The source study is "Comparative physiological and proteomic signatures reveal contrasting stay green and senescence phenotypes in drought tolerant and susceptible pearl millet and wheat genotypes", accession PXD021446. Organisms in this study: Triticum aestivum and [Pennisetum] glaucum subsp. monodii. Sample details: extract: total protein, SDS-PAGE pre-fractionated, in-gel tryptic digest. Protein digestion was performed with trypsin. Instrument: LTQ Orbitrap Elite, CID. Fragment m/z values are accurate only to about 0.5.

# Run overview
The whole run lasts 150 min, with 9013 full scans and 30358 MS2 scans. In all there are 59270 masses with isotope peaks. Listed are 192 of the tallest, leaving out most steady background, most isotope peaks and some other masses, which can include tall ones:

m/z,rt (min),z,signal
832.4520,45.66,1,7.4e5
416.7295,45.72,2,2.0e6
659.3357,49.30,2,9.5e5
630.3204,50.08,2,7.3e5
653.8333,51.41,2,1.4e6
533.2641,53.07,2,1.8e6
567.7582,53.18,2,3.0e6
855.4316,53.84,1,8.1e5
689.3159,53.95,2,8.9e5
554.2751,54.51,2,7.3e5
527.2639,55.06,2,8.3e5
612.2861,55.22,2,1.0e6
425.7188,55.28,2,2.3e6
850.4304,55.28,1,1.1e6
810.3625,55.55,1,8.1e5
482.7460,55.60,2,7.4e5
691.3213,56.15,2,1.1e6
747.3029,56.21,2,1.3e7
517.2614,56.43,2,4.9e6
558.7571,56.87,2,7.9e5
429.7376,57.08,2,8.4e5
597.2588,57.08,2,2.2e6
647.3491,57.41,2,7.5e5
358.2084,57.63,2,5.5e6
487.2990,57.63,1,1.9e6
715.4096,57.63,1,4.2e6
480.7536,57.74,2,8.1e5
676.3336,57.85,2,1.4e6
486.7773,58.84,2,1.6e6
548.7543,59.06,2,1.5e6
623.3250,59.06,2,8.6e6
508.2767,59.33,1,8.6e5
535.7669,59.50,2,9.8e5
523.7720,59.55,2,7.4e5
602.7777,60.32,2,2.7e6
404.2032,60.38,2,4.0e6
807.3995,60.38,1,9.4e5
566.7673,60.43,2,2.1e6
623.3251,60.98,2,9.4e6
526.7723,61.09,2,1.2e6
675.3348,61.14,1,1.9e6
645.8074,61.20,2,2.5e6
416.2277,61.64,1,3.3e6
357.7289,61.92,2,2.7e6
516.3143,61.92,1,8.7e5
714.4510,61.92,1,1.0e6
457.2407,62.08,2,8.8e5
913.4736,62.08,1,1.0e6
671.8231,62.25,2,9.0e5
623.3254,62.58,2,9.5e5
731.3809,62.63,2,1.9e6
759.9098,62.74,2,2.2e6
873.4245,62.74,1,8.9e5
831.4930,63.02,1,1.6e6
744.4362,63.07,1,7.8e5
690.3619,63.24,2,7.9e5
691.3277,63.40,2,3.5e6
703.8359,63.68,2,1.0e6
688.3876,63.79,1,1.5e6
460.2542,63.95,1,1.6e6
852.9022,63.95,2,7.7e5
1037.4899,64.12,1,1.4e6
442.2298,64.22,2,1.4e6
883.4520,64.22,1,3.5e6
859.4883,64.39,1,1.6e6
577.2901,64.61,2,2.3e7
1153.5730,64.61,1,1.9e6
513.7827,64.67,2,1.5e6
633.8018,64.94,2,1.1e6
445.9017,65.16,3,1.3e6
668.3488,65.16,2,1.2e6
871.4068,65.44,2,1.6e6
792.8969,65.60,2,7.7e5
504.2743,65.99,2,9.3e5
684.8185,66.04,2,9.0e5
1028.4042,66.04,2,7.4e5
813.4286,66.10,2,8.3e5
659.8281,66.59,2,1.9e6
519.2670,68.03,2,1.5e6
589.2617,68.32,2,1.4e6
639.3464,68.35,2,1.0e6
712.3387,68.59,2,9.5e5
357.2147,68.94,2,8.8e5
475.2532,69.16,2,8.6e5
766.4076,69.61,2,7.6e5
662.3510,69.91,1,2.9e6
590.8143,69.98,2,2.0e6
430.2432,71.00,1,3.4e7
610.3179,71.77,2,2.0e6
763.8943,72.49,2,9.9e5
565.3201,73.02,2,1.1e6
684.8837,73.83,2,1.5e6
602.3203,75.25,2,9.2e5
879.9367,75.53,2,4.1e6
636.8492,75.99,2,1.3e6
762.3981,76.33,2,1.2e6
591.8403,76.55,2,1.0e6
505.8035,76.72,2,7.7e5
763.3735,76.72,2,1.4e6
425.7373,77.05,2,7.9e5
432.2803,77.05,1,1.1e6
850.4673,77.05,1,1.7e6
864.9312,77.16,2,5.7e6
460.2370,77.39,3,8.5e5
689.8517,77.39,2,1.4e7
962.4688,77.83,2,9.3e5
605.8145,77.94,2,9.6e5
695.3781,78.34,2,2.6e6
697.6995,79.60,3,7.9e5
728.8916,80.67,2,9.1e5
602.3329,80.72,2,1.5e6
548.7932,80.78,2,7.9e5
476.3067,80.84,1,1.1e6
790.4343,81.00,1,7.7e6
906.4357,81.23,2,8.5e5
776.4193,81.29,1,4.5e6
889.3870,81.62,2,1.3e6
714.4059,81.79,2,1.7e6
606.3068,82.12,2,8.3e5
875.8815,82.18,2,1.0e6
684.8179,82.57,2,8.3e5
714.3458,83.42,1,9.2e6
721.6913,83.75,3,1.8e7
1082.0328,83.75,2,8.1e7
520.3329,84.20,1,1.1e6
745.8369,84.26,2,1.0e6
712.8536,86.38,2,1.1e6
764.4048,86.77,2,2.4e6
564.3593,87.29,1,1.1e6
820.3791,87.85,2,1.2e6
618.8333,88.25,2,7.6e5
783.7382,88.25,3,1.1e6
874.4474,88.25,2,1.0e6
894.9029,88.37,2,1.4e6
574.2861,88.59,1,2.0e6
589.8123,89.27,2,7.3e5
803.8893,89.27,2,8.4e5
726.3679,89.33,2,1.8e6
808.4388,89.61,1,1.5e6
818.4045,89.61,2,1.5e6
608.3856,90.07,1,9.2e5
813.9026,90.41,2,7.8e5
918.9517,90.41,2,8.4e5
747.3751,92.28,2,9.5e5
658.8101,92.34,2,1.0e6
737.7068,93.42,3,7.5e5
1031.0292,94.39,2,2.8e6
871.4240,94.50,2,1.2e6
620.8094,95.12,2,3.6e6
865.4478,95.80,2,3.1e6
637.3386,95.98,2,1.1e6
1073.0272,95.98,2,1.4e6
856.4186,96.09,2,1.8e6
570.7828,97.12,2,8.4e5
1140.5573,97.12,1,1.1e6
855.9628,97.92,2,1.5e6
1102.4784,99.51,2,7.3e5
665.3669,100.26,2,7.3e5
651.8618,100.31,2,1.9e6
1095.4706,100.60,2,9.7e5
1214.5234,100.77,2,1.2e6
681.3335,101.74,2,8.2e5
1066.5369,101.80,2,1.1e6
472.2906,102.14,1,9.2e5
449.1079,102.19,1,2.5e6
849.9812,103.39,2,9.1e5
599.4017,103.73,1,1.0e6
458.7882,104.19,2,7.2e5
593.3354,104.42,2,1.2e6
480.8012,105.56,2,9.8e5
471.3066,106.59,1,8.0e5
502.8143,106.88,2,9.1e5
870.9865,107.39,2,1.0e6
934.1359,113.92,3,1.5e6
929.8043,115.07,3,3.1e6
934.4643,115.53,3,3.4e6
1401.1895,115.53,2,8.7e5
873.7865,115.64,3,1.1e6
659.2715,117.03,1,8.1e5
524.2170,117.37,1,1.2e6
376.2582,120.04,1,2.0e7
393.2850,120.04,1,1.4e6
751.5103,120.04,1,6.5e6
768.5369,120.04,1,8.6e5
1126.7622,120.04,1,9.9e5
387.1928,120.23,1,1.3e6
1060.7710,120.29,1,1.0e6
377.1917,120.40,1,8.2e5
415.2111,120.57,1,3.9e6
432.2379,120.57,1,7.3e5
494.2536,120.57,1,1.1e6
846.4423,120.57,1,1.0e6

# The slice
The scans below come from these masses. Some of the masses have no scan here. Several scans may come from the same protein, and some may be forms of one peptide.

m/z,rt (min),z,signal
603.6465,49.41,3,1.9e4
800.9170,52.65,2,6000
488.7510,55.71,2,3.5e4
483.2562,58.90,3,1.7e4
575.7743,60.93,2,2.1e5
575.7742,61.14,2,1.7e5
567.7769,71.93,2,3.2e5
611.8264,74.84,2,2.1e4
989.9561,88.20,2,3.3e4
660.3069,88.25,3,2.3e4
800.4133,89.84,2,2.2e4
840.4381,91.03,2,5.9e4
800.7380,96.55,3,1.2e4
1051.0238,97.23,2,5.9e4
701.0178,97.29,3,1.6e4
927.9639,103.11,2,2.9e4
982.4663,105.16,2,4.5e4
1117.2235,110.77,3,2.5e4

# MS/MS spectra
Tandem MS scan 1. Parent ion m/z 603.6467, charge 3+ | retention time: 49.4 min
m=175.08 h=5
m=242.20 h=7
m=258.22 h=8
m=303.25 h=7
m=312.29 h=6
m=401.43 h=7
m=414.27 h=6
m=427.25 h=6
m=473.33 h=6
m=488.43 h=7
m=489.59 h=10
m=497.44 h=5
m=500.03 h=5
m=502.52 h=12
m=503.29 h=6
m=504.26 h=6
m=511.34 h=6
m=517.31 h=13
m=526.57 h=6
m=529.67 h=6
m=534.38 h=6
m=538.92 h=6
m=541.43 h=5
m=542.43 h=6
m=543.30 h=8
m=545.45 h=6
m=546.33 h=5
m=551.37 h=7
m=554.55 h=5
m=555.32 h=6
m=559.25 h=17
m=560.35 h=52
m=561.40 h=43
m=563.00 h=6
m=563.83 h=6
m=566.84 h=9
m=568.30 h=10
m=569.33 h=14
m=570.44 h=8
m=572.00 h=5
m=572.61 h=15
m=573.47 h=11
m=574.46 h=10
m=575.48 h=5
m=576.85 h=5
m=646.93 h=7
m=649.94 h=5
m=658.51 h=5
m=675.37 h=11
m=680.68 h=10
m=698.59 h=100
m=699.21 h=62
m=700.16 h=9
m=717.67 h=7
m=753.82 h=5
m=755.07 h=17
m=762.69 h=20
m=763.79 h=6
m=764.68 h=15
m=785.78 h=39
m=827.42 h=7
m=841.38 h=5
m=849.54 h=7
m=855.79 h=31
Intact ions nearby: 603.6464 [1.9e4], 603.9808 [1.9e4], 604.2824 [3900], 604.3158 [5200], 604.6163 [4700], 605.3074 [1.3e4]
Best candidate: VGEQPPRPATTTGAAAER (prob. 0.99)
From: Sucrose synthase (CAMPLR22A2D_LOCUS4067, A0A9R1EWX6, Triticum aestivum)
Identified fragments: y1 (175.08), a3 (258.22), b4 (414.27), b5 (511.34), y5 (517.31), b11²⁺ (568.30), b13²⁺ (646.93), y13²⁺ (649.94), y7 (675.37), y14²⁺ (698.59), y15²⁺ (762.69), b7 (764.68), y17²⁺ (855.79)

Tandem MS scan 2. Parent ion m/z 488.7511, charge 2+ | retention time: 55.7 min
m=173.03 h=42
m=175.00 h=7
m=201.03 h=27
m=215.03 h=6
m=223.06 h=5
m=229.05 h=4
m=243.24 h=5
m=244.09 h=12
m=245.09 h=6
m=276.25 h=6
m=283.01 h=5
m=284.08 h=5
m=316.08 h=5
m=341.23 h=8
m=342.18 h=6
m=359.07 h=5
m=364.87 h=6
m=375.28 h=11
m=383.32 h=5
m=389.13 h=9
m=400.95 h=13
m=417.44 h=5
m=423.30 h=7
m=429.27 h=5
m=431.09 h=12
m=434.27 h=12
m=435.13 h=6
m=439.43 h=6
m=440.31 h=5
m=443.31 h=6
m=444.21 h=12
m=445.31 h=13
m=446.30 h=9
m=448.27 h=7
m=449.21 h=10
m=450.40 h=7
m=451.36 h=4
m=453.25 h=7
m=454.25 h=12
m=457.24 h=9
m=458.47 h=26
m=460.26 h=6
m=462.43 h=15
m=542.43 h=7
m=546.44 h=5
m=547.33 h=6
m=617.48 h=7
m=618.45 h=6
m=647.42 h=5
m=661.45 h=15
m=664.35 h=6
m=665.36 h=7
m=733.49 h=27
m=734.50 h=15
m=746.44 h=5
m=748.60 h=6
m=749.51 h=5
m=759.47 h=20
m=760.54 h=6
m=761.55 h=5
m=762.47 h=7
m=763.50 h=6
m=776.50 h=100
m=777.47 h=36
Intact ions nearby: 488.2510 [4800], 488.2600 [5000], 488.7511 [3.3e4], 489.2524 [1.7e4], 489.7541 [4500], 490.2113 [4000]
Best candidate: SLDDK[Carbamyl]VEK (prob. 0.90)
From: Sucrose synthase (CAMPLR22A2D_LOCUS4067, A0A9R1EWX6, Triticum aestivum)
Identified fragments: a2 (173.03), b2 (201.03), y2 (276.25), b3 (316.08), y3 (375.28), b4 (431.09), y7²⁺ (445.31), y4 (546.44), y5 (661.45), y6-NH3 (759.47), y6-NH3 13C (760.54), y6 (776.50), y6 13C (777.47)

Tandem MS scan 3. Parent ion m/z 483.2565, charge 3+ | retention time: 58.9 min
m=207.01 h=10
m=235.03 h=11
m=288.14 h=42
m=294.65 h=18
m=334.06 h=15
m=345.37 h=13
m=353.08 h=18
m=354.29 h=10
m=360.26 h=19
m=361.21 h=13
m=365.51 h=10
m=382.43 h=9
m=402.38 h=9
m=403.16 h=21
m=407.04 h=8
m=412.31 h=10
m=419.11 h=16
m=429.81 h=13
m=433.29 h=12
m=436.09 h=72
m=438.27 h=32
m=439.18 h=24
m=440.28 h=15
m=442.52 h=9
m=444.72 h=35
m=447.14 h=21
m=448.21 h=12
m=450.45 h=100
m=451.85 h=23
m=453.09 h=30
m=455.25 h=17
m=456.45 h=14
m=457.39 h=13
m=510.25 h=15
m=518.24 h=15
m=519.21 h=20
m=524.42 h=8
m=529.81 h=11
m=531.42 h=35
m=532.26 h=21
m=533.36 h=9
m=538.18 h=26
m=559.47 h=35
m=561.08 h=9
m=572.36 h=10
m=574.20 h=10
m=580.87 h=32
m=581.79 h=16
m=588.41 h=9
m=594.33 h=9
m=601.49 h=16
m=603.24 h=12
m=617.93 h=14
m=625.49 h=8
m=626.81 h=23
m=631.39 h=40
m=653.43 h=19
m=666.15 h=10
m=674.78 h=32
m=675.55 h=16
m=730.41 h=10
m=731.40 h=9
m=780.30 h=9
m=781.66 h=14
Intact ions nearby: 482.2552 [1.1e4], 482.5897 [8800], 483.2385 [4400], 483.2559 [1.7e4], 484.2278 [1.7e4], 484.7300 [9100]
Best candidate: VPFKTEDGK[Carbamyl]DLR (prob. 0.85)
From: Sucrose synthase (CAMPLR22A2D_LOCUS4067, A0A9R1EWX6, Triticum aestivum)
Identified fragments: y2 (288.14), y3 (403.16), y7²⁺ (438.27), y11³⁺ (450.45), b4-NH3 (455.25), y4 (574.20), b10²⁺ (580.87), y5 (631.39), y11²⁺ (674.78)

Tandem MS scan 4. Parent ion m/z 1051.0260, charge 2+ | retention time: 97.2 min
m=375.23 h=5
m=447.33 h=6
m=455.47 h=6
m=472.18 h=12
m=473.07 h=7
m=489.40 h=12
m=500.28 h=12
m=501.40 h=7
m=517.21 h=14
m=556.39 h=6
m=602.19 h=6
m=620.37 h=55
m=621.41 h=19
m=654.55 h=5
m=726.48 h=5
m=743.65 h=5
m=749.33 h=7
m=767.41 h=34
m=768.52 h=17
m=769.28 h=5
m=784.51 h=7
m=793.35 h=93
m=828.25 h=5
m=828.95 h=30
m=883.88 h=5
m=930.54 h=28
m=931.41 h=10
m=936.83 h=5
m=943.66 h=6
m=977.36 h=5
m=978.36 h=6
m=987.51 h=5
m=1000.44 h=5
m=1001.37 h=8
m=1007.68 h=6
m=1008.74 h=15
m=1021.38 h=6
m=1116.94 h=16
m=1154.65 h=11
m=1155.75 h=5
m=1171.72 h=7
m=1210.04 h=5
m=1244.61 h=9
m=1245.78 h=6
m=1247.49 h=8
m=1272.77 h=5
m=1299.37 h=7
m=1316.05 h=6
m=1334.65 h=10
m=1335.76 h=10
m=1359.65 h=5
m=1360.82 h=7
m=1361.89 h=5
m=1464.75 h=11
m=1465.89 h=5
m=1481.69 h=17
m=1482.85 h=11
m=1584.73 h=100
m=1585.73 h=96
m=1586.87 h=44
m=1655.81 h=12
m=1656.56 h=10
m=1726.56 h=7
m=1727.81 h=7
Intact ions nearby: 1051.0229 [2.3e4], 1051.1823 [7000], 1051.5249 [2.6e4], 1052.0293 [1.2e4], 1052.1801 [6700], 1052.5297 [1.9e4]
Best candidate: FNIAAPGADQSVYFPFTQK (prob. 0.99)
From: Sucrose synthase (CAMPLR22A2D_LOCUS4067, A0A9R1EWX6, Triticum aestivum)
Identified fragments: b3 (375.23), a5 (489.40), b5-NH3 (500.28), b5 (517.21), y5 (620.37), y5 13C (621.41), y6-H2O (749.33), y6 (767.41), y6 13C (768.52), y14²⁺ (793.35), y7 (930.54), y7 13C (931.41), b12-NH3 (1154.65), b12-NH3 13C (1155.75), b12 (1171.72), y10 (1244.61), y10 13C (1245.78), b13 (1334.65), y11 (1359.65), b14-NH3 (1464.75), b14-NH3 13C (1465.89), b14 (1481.69), b14 13C (1482.85), y14 (1584.73), y14 13C (1585.73), y15 (1655.81)

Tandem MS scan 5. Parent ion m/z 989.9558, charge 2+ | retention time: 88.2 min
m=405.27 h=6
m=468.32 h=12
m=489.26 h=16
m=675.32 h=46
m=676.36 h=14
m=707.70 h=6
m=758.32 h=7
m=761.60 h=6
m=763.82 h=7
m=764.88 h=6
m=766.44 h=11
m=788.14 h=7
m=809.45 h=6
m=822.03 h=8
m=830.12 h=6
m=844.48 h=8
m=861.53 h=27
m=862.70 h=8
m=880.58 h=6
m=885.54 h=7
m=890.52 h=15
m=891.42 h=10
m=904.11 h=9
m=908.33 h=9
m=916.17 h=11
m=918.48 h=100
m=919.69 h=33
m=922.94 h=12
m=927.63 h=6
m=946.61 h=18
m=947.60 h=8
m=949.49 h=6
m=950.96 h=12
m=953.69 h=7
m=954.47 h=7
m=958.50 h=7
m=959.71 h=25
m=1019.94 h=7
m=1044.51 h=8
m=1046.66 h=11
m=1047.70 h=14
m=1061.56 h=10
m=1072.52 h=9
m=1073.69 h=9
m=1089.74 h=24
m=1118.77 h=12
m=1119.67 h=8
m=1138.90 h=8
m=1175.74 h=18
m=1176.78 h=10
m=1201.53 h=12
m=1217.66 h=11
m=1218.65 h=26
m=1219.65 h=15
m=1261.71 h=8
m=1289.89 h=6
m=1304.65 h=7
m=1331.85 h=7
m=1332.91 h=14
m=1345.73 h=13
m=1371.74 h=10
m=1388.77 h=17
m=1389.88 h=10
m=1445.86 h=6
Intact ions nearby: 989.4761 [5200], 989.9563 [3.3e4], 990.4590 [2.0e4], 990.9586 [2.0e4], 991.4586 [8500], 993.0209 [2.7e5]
Best candidate: FQEWGLEK[Carbamyl]GWGENAER (prob. 0.90)
From: a variant or close relative of Sucrose synthase (CAMPLR22A2D_LOCUS4067, A0A9R1EWX6, Triticum aestivum)
Identified fragments: b3 (405.27), y4 (489.26), y6 (675.32), y6 13C (676.36), b6 (761.60), y13²⁺ (788.14), y7-NH3 (844.48), y7 (861.53), y7 13C (862.70), b7 (890.52), b7 13C (891.42), y8 (918.48), b8-NH3 (1044.51), b8 (1061.56), y9 (1089.74), b9 (1118.77), b9 13C (1119.67), y10 (1218.65), y10 13C (1219.65), b10 (1304.65), y11 (1331.85), y12-NH3 (1371.74), y12 (1388.77), y12 13C (1389.88)

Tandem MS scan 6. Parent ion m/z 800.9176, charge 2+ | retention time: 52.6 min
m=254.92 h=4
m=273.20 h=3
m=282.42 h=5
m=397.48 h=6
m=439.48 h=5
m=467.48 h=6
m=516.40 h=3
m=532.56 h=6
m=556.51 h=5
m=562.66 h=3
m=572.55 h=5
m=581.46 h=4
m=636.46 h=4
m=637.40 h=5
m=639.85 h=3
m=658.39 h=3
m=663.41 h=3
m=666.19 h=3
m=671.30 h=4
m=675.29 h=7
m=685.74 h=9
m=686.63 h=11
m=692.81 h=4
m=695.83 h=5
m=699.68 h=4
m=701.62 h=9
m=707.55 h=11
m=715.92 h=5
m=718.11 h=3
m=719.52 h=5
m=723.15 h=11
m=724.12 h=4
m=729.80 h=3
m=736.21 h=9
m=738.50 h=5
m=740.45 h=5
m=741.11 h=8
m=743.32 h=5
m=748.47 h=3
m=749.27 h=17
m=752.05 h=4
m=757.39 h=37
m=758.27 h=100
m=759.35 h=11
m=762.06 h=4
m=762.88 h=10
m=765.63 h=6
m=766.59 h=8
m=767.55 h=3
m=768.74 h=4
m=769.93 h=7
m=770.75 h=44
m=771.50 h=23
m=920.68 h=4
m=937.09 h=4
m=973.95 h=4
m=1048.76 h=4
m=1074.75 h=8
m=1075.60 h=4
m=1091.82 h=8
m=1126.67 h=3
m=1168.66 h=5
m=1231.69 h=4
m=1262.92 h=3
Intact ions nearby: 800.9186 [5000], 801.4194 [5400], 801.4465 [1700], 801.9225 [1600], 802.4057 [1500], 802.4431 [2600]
Best candidate: no reliable match

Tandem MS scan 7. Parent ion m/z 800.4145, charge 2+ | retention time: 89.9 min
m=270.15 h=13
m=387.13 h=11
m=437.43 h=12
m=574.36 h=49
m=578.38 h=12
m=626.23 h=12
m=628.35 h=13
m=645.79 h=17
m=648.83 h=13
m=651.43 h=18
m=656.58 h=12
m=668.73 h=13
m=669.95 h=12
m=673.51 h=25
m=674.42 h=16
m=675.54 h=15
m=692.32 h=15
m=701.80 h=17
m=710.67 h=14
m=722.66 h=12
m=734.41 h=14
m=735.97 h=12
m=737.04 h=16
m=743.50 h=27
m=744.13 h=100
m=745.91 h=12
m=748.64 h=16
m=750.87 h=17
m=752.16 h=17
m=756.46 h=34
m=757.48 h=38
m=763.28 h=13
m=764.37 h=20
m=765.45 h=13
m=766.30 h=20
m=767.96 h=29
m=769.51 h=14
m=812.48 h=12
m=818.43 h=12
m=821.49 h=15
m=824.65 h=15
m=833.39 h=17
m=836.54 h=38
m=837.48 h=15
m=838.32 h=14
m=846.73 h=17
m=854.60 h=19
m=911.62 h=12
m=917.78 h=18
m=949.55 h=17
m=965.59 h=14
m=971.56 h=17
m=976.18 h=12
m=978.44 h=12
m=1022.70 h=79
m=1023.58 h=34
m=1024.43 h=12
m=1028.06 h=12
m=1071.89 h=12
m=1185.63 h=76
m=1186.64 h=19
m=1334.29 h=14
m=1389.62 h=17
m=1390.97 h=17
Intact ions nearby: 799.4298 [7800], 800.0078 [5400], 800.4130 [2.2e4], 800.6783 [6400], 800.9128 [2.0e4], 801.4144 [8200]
Best candidate: LPGFYGEYVGLTGAR (prob. 0.99)
From: 3-hydroxyisobutyryl-CoA hydrolase (LOC123049974, A0A3B5XZC0, Triticum aestivum)
Identified fragments: y6 (574.36), b5 (578.38), y7 (673.51), y14²⁺ (744.13), b7 (764.37), b7 13C (765.45), y8 (836.54), y8 13C (837.48), y9 (965.59), y10 (1022.70), y10 13C (1023.58), y11 (1185.63), y11 13C (1186.64), y13 (1389.62)

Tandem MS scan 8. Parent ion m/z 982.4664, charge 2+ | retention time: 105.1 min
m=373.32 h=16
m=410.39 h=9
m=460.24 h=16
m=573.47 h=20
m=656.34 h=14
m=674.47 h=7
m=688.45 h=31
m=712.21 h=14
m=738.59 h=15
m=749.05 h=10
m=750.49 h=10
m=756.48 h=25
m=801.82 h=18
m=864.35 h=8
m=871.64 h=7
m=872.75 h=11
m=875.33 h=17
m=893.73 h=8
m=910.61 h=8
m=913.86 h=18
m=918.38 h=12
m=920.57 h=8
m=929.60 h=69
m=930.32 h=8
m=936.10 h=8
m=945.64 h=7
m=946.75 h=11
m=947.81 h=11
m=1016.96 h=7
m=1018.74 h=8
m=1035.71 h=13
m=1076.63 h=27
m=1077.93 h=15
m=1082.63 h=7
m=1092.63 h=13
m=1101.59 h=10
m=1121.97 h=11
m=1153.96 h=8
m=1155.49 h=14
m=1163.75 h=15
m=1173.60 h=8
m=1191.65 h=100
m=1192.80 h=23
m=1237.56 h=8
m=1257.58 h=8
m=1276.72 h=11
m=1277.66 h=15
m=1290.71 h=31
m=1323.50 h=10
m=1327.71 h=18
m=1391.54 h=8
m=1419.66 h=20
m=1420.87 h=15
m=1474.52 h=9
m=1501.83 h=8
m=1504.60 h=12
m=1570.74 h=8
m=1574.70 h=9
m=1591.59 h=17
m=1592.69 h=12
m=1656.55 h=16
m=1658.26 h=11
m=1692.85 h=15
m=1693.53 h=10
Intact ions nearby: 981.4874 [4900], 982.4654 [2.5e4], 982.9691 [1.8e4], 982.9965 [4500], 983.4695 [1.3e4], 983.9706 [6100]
Best candidate: DDNSLEVDFGALDLSTPR (prob. 0.99)
From: Sucrose synthase (CAMPLR22A2D_LOCUS4067, A0A9R1EWX6, Triticum aestivum)
Identified fragments: y3 (373.32), y4 (460.24), y5 (573.47), b6-H2O (656.34), b6 (674.47), y6 (688.45), b7-NH3 (756.48), y9 (929.60), y10 (1076.63), b10 (1092.63), y11 (1191.65), y11 13C (1192.80), b12 (1276.72), y12 (1290.71), b13 (1391.54), y13 (1419.66), b15-NH3 (1574.70), b16 (1692.85)

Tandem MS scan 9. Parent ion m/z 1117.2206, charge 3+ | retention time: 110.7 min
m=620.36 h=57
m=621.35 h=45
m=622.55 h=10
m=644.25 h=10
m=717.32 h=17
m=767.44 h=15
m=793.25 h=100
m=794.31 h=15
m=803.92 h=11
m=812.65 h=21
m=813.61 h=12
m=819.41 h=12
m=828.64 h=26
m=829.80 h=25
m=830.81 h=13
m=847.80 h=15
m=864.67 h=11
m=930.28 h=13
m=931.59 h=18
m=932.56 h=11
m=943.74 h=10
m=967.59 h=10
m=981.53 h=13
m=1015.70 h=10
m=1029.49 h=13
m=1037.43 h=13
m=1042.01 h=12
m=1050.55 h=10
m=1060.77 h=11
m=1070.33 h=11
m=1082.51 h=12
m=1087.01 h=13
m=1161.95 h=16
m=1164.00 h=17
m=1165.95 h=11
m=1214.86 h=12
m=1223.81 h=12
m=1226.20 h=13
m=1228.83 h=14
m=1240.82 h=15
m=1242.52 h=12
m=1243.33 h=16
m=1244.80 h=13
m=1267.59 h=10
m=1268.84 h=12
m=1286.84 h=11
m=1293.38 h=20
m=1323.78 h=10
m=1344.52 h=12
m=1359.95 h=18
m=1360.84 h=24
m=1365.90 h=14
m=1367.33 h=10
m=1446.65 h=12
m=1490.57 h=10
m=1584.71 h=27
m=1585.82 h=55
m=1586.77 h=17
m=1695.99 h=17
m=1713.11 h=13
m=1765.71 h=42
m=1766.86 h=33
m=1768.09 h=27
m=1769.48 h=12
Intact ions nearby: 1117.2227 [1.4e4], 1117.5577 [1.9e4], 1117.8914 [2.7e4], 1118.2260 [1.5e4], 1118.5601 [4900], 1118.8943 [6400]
Best candidate: YATGINVFDPK[Carbamyl]FNIAAPGADQSVYFPFTQK (prob. 0.35)
From: Sucrose synthase (CAMPLR22A2D_LOCUS4067, A0A9R1EWX6, Triticum aestivum), if the peptide is right
Identified fragments: y5 or b6 (620.36), y6 (767.44), y14²⁺ (793.25), b14²⁺ (812.65), y15²⁺ (828.64), b9 (981.53), y8 (1029.49), y22²⁺ (1242.52), y10 (1244.80), y24²⁺ or b25²⁺ (1365.90), y14 (1584.71), b16 (1765.71), b16 13C (1766.86)

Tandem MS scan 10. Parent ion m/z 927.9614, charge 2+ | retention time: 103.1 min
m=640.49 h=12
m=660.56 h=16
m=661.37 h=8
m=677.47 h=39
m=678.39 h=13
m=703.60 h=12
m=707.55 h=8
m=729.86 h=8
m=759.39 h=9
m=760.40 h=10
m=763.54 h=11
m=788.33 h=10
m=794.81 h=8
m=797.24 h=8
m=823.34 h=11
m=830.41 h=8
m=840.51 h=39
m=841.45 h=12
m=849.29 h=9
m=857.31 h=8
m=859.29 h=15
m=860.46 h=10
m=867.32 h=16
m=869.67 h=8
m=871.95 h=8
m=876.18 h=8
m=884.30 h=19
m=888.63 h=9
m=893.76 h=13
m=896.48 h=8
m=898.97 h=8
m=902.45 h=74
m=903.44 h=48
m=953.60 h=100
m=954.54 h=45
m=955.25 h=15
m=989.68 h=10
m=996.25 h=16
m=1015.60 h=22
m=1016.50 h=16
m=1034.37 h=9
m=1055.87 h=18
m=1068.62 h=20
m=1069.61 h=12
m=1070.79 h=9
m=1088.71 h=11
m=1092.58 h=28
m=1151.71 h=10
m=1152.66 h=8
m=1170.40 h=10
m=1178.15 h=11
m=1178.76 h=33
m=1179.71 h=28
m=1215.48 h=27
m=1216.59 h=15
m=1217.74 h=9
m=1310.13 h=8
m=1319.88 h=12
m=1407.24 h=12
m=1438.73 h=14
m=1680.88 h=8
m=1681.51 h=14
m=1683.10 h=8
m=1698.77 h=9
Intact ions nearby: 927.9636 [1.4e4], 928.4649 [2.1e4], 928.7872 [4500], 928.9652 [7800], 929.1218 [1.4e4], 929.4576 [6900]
Best candidate: [Gln->pyro-Glu]-QWVSRFDIYPYLER (prob. 0.99)
From: Sucrose synthase (CAMPLR22A2D_LOCUS4067, A0A9R1EWX6, Triticum aestivum)
Identified fragments: b5 (640.49), y5 (677.47), y5 13C (678.39), y11²⁺ (729.86), a6 (759.39), y6 (840.51), y6 13C (841.45), b7 (902.45), b7 13C (903.44), y7 (953.60), y7 13C (954.54), b8 (1015.60), b8 13C (1016.50), y8 (1068.62), y8 13C (1069.61), b9 (1178.76), b9 13C (1179.71), b11 (1438.73), b13 (1680.88)

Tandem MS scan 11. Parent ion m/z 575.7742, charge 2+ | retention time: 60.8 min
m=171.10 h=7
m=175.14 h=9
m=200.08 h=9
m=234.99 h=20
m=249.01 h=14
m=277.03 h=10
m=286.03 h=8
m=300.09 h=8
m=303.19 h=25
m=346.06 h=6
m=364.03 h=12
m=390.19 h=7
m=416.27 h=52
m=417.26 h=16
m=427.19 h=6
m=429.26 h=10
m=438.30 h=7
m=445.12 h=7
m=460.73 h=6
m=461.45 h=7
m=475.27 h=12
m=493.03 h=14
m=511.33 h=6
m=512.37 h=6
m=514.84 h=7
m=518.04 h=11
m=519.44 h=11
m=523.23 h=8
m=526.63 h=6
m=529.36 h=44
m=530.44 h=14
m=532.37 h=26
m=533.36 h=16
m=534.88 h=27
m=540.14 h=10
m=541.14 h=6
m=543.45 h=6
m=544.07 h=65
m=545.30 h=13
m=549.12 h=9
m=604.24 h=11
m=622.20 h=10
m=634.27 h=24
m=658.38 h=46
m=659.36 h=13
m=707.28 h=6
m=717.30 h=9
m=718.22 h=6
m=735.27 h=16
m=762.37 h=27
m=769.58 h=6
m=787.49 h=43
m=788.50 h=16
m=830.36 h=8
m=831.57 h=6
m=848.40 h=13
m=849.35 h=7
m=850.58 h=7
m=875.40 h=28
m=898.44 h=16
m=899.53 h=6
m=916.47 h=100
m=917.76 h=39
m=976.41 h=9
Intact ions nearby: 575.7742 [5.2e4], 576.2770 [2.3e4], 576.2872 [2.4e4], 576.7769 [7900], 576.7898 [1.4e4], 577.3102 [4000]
Best candidate: SM[Oxidation]EEELLQR (prob. 0.99)
From: Sucrose synthase (CAMPLR22A2D_LOCUS4067, A0A9R1EWX6, Triticum aestivum)
Identified fragments: y1 (175.14), b2 (234.99), y2 (303.19), b3-H2O (346.06), b3 (364.03), y3 (416.27), y3 13C (417.26), b4 (493.03), y4-H2O (511.33), y8-H2O²⁺ (523.23), y4 (529.36), y4 13C (530.44), y8²⁺ (532.37), b5-H2O (604.24), b5 (622.20), y5 (658.38), y5 13C (659.36), a6 (707.28), b6-H2O (717.30), b6 (735.27), y6 (787.49), y6 13C (788.50), b7-H2O (830.36), b7 (848.40), b7 13C (849.35), y7-H2O (898.44), y7 (916.47), b8 (976.41)

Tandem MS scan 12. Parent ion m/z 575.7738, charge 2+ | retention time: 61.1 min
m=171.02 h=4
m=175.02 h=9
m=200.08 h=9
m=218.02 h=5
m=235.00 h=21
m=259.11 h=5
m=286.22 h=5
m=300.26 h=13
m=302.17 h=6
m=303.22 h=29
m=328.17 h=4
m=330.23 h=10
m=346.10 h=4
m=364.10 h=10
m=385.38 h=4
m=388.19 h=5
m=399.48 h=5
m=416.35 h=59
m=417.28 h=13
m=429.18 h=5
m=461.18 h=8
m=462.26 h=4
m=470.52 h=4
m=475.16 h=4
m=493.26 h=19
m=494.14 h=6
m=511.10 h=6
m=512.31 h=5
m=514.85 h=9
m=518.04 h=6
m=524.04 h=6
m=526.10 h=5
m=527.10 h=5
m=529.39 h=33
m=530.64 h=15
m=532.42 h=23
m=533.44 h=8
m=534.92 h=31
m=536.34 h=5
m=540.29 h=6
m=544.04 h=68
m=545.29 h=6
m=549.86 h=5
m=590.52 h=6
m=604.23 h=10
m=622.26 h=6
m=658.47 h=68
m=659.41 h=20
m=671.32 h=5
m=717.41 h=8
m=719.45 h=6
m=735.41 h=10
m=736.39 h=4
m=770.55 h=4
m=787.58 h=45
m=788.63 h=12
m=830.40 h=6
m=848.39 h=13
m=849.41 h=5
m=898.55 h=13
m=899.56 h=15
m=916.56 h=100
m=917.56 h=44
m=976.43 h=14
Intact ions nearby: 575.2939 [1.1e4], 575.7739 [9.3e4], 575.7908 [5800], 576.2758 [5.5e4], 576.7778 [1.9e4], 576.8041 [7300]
Same precursor as scan 11 and at about the same time. Recurring here: scan 11's b8, y2, y3, y4, y5, y6, y7 and y8²⁺.
Best candidate: SM[Oxidation]EEELLQR (prob. 0.99)
From: Sucrose synthase (CAMPLR22A2D_LOCUS4067, A0A9R1EWX6, Triticum aestivum)
Identified fragments: b2 (235.00), y2-NH3 (286.22), y2 (303.22), b3-H2O (346.10), b3 (364.10), y3 (416.35), y3 13C (417.28), b4-H2O (475.16), b4 (493.26), b4 13C (494.14), y4 (529.39), y8²⁺ (532.42), b5-H2O (604.23), b5 (622.26), y5 (658.47), y5 13C (659.41), b6-H2O (717.41), b6 (735.41), b6 13C (736.39), y6-NH3 (770.55), y6 (787.58), y6 13C (788.63), b7-H2O (830.40), b7 (848.39), b7 13C (849.41), y7-H2O (898.55), y7-NH3 (899.56), y7 (916.56), y7 13C (917.56), b8 (976.43)

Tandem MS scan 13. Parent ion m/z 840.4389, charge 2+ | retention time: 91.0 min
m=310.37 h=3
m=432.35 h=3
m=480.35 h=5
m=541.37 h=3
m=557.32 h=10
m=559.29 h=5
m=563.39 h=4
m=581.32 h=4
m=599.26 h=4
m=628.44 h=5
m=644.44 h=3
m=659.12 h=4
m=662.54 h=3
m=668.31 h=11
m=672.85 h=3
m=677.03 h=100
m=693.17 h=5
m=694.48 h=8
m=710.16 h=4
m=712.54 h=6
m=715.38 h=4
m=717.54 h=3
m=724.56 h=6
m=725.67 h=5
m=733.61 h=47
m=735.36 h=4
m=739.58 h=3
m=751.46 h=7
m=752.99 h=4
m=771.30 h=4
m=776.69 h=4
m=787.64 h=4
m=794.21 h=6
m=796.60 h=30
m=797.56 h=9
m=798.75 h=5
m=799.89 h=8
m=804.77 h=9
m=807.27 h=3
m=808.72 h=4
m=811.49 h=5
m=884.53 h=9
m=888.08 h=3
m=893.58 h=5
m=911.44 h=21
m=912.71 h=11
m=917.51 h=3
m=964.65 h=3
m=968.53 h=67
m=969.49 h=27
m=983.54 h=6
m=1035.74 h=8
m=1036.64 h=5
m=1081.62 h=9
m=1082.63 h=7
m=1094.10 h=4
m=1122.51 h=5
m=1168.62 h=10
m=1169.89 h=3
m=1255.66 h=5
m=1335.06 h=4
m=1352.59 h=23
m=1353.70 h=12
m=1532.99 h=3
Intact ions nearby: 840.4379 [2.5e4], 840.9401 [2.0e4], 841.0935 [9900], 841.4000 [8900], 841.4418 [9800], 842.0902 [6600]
Best candidate: LTLPSSIGN[Deamidated]GMQFVSK (prob. 0.99)
From: Sucrose synthase (CAMPLR22A2D_LOCUS4067, A0A9R1EWX6, Triticum aestivum)
Identified fragments: b3-H2O (310.37), y4 (480.35), y10²⁺ (541.37), b6-H2O (581.32), b6 (599.26), y12²⁺ (628.44), y13²⁺ (677.03), b7-H2O (694.48), b7 (712.54), y14²⁺ (733.61), y6 (739.58), b8-H2O (751.46), y7 (796.60), y7 13C (797.56), b9 (884.53), y8-H2O (893.58), y8 (911.44), y9 (968.53), y9 13C (969.49), y10 (1081.62), y10 13C (1082.63), y11 (1168.62), y12 (1255.66), y13 (1352.59), y13 13C (1353.70)

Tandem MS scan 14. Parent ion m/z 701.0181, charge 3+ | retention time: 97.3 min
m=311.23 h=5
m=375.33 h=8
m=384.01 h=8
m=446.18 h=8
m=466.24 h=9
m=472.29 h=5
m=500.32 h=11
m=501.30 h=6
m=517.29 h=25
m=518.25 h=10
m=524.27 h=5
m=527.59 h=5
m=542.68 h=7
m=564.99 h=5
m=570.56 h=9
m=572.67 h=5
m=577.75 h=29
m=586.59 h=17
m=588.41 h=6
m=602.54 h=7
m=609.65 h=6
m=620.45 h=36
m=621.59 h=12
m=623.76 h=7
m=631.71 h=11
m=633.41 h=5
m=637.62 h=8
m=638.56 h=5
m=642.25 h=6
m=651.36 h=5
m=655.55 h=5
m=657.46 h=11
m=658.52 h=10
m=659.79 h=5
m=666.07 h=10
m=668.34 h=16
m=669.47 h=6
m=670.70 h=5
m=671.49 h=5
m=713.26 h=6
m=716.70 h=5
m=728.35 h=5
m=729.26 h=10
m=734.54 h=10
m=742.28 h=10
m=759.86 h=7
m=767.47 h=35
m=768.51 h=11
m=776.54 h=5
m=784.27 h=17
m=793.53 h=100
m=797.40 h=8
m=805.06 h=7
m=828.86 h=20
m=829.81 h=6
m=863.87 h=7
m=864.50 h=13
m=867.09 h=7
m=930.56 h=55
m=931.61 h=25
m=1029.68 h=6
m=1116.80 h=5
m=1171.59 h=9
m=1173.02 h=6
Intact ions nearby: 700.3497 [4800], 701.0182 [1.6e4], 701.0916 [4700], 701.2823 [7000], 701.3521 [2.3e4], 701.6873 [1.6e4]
The same neutral mass as scan 4, in a different charge state and at about the same time. Recurring here: that scan's b3, b5, b12, y5, y6 and y7.
Best candidate: FNIAAPGADQSVYFPFTQK (prob. 0.99)
From: Sucrose synthase (CAMPLR22A2D_LOCUS4067, A0A9R1EWX6, Triticum aestivum)
Identified fragments: b3 (375.33), b4 (446.18), y7²⁺ (466.24), b5-NH3 (500.32), b5 (517.29), b5 13C (518.25), b12²⁺ (586.59), y5 (620.45), y5 13C (621.59), b8 (742.28), y6 (767.47), y6 13C (768.51), y15²⁺ (828.86), y7 (930.56), y7 13C (931.61), y8 (1029.68), b12 (1171.59)

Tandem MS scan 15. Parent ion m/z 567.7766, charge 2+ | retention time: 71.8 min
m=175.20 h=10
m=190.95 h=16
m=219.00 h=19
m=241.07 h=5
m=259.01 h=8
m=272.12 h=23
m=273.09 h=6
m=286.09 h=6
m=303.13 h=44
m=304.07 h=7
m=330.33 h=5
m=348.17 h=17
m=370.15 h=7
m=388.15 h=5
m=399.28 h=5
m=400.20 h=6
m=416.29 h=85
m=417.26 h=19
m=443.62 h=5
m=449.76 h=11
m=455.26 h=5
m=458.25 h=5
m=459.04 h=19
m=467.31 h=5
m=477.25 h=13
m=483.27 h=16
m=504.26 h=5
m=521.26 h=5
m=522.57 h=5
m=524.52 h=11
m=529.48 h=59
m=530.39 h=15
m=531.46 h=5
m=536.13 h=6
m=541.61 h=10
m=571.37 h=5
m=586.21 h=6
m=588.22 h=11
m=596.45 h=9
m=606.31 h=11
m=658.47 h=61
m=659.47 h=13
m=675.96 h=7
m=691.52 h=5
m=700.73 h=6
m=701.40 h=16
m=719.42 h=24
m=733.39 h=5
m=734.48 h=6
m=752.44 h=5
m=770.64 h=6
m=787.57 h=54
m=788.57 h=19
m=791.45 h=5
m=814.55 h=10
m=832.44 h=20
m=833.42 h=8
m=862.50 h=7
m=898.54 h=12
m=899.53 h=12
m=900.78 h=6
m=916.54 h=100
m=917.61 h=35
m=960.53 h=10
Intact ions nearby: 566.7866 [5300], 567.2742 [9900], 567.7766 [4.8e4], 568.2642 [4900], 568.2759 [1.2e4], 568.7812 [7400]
Relative to scan 12, this peptide measures about 15.99 Da lighter. Recurring here: scan 12's y2, y3, y4, y5, y6 and y7. Moved by the same mass: scan 12's b2 to 219.00, b3 to 348.17, b4 to 477.25, b5 to 606.31, b6 to 719.42.
Best candidate: SMEEELLQR (prob. 0.99)
From: Sucrose synthase (CAMPLR22A2D_LOCUS4067, A0A9R1EWX6, Triticum aestivum)
Identified fragments: y1 (175.20), b2 (219.00), y2 (303.13), b3 (348.17), y3-NH3 (399.28), y3 (416.29), y3 13C (417.26), y7²⁺ (459.04), b4 (477.25), y8²⁺ (524.52), y4 (529.48), y4 13C (530.39), b5-H2O (588.22), b5 (606.31), y5 (658.47), y5 13C (659.47), b6-H2O (701.40), b6 (719.42), y6 (787.57), y6 13C (788.57), b7 (832.44), b7 13C (833.42), y7-H2O (898.54), y7-NH3 (899.53), y7 (916.54), y7 13C (917.61), b8 (960.53)

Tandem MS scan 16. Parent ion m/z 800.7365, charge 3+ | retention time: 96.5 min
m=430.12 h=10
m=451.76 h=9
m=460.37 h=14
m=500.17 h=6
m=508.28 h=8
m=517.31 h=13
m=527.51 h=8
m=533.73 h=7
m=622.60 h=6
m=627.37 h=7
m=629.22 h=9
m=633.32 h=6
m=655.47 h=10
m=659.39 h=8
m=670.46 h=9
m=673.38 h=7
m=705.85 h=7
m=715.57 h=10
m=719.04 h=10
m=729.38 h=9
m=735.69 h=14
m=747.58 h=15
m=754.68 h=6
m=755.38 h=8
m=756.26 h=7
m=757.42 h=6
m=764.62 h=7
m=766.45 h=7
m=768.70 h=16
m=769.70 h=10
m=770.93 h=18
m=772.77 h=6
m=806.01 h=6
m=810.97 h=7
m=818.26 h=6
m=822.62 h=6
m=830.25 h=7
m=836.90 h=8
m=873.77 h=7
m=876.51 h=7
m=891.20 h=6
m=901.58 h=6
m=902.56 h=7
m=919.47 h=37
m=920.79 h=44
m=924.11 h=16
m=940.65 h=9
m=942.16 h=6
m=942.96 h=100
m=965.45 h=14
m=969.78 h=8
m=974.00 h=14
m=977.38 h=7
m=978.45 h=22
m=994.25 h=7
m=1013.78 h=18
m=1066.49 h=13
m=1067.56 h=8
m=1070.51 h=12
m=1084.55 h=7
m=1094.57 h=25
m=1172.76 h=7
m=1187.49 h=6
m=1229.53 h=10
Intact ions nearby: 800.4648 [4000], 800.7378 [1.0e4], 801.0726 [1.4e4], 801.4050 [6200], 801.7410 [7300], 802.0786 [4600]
Best candidate: FNIAAPGADQSVYFPFTQK[Carbamyl]QK (prob. 0.30); alternatively FNIAAPGADQSVYFPFTQKQK[Carbamyl] (prob. 0.15)
Same sequence; the site is what is uncertain.
From: Sucrose synthase (CAMPLR22A2D_LOCUS4067, A0A9R1EWX6, Triticum aestivum), if the peptide is right
Identified fragments (first sequence): y7²⁺ (460.37), b5-NH3 (500.17), b5 (517.31), y7 (919.47), y16²⁺ (942.96), y17²⁺ or b18²⁺ (978.45), y18²⁺ (1013.78), y8 (1066.49), y8 13C (1067.56), y19²⁺ (1070.51), y9 (1229.53)

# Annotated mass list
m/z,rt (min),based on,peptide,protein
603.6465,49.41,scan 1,VGEQPPRPATTTGAAAER,Sucrose synthase (A0A9R1EWX6)
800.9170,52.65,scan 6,unknown,-
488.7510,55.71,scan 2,SLDDK[Carbamyl]VEK,Sucrose synthase (A0A9R1EWX6)
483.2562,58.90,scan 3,VPFKTEDGK[Carbamyl]DLR,Sucrose synthase (A0A9R1EWX6)
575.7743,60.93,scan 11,SM[Oxidation]EEELLQR,Sucrose synthase (A0A9R1EWX6)
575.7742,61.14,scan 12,SM[Oxidation]EEELLQR,Sucrose synthase (A0A9R1EWX6)
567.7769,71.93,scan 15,SMEEELLQR,Sucrose synthase (A0A9R1EWX6)
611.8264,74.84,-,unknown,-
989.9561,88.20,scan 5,FQEWGLEK[Carbamyl]GWGENAER,a variant or close relative of Sucrose synthase (A0A9R1EWX6)
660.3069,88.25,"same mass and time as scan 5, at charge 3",FQEWGLEK[Carbamyl]GWGENAER,a variant or close relative of Sucrose synthase (A0A9R1EWX6)
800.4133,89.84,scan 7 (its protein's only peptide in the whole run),LPGFYGEYVGLTGAR,3-hydroxyisobutyryl-CoA hydrolase (A0A3B5XZC0) (rests on one peptide)
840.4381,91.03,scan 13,LTLPSSIGN[Deamidated]GMQFVSK,Sucrose synthase (A0A9R1EWX6)
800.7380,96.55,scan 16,FNIAAPGADQSVYFPFTQK[Carbamyl]QK (only a guess),"Sucrose synthase (A0A9R1EWX6), if the peptide is right"
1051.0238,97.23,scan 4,FNIAAPGADQSVYFPFTQK,Sucrose synthase (A0A9R1EWX6)
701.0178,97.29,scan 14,FNIAAPGADQSVYFPFTQK,Sucrose synthase (A0A9R1EWX6)
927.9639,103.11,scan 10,[Gln->pyro-Glu]-QWVSRFDIYPYLER,Sucrose synthase (A0A9R1EWX6)
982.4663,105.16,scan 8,DDNSLEVDFGALDLSTPR,Sucrose synthase (A0A9R1EWX6)
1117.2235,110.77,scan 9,YATGINVFDPK[Carbamyl]FNIAAPGADQSVYFPFTQK (only a guess),"Sucrose synthase (A0A9R1EWX6), if the peptide is right"

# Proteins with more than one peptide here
- Scans 1, 2, 3, 4, 5, 8, 10, 11, 12, 13, 14 and 15: 9 peptides of Sucrose synthase (CAMPLR22A2D_LOCUS4067, A0A9R1EWX6, Triticum aestivum) or of its close relatives. Scans 9 and 16 may belong here too.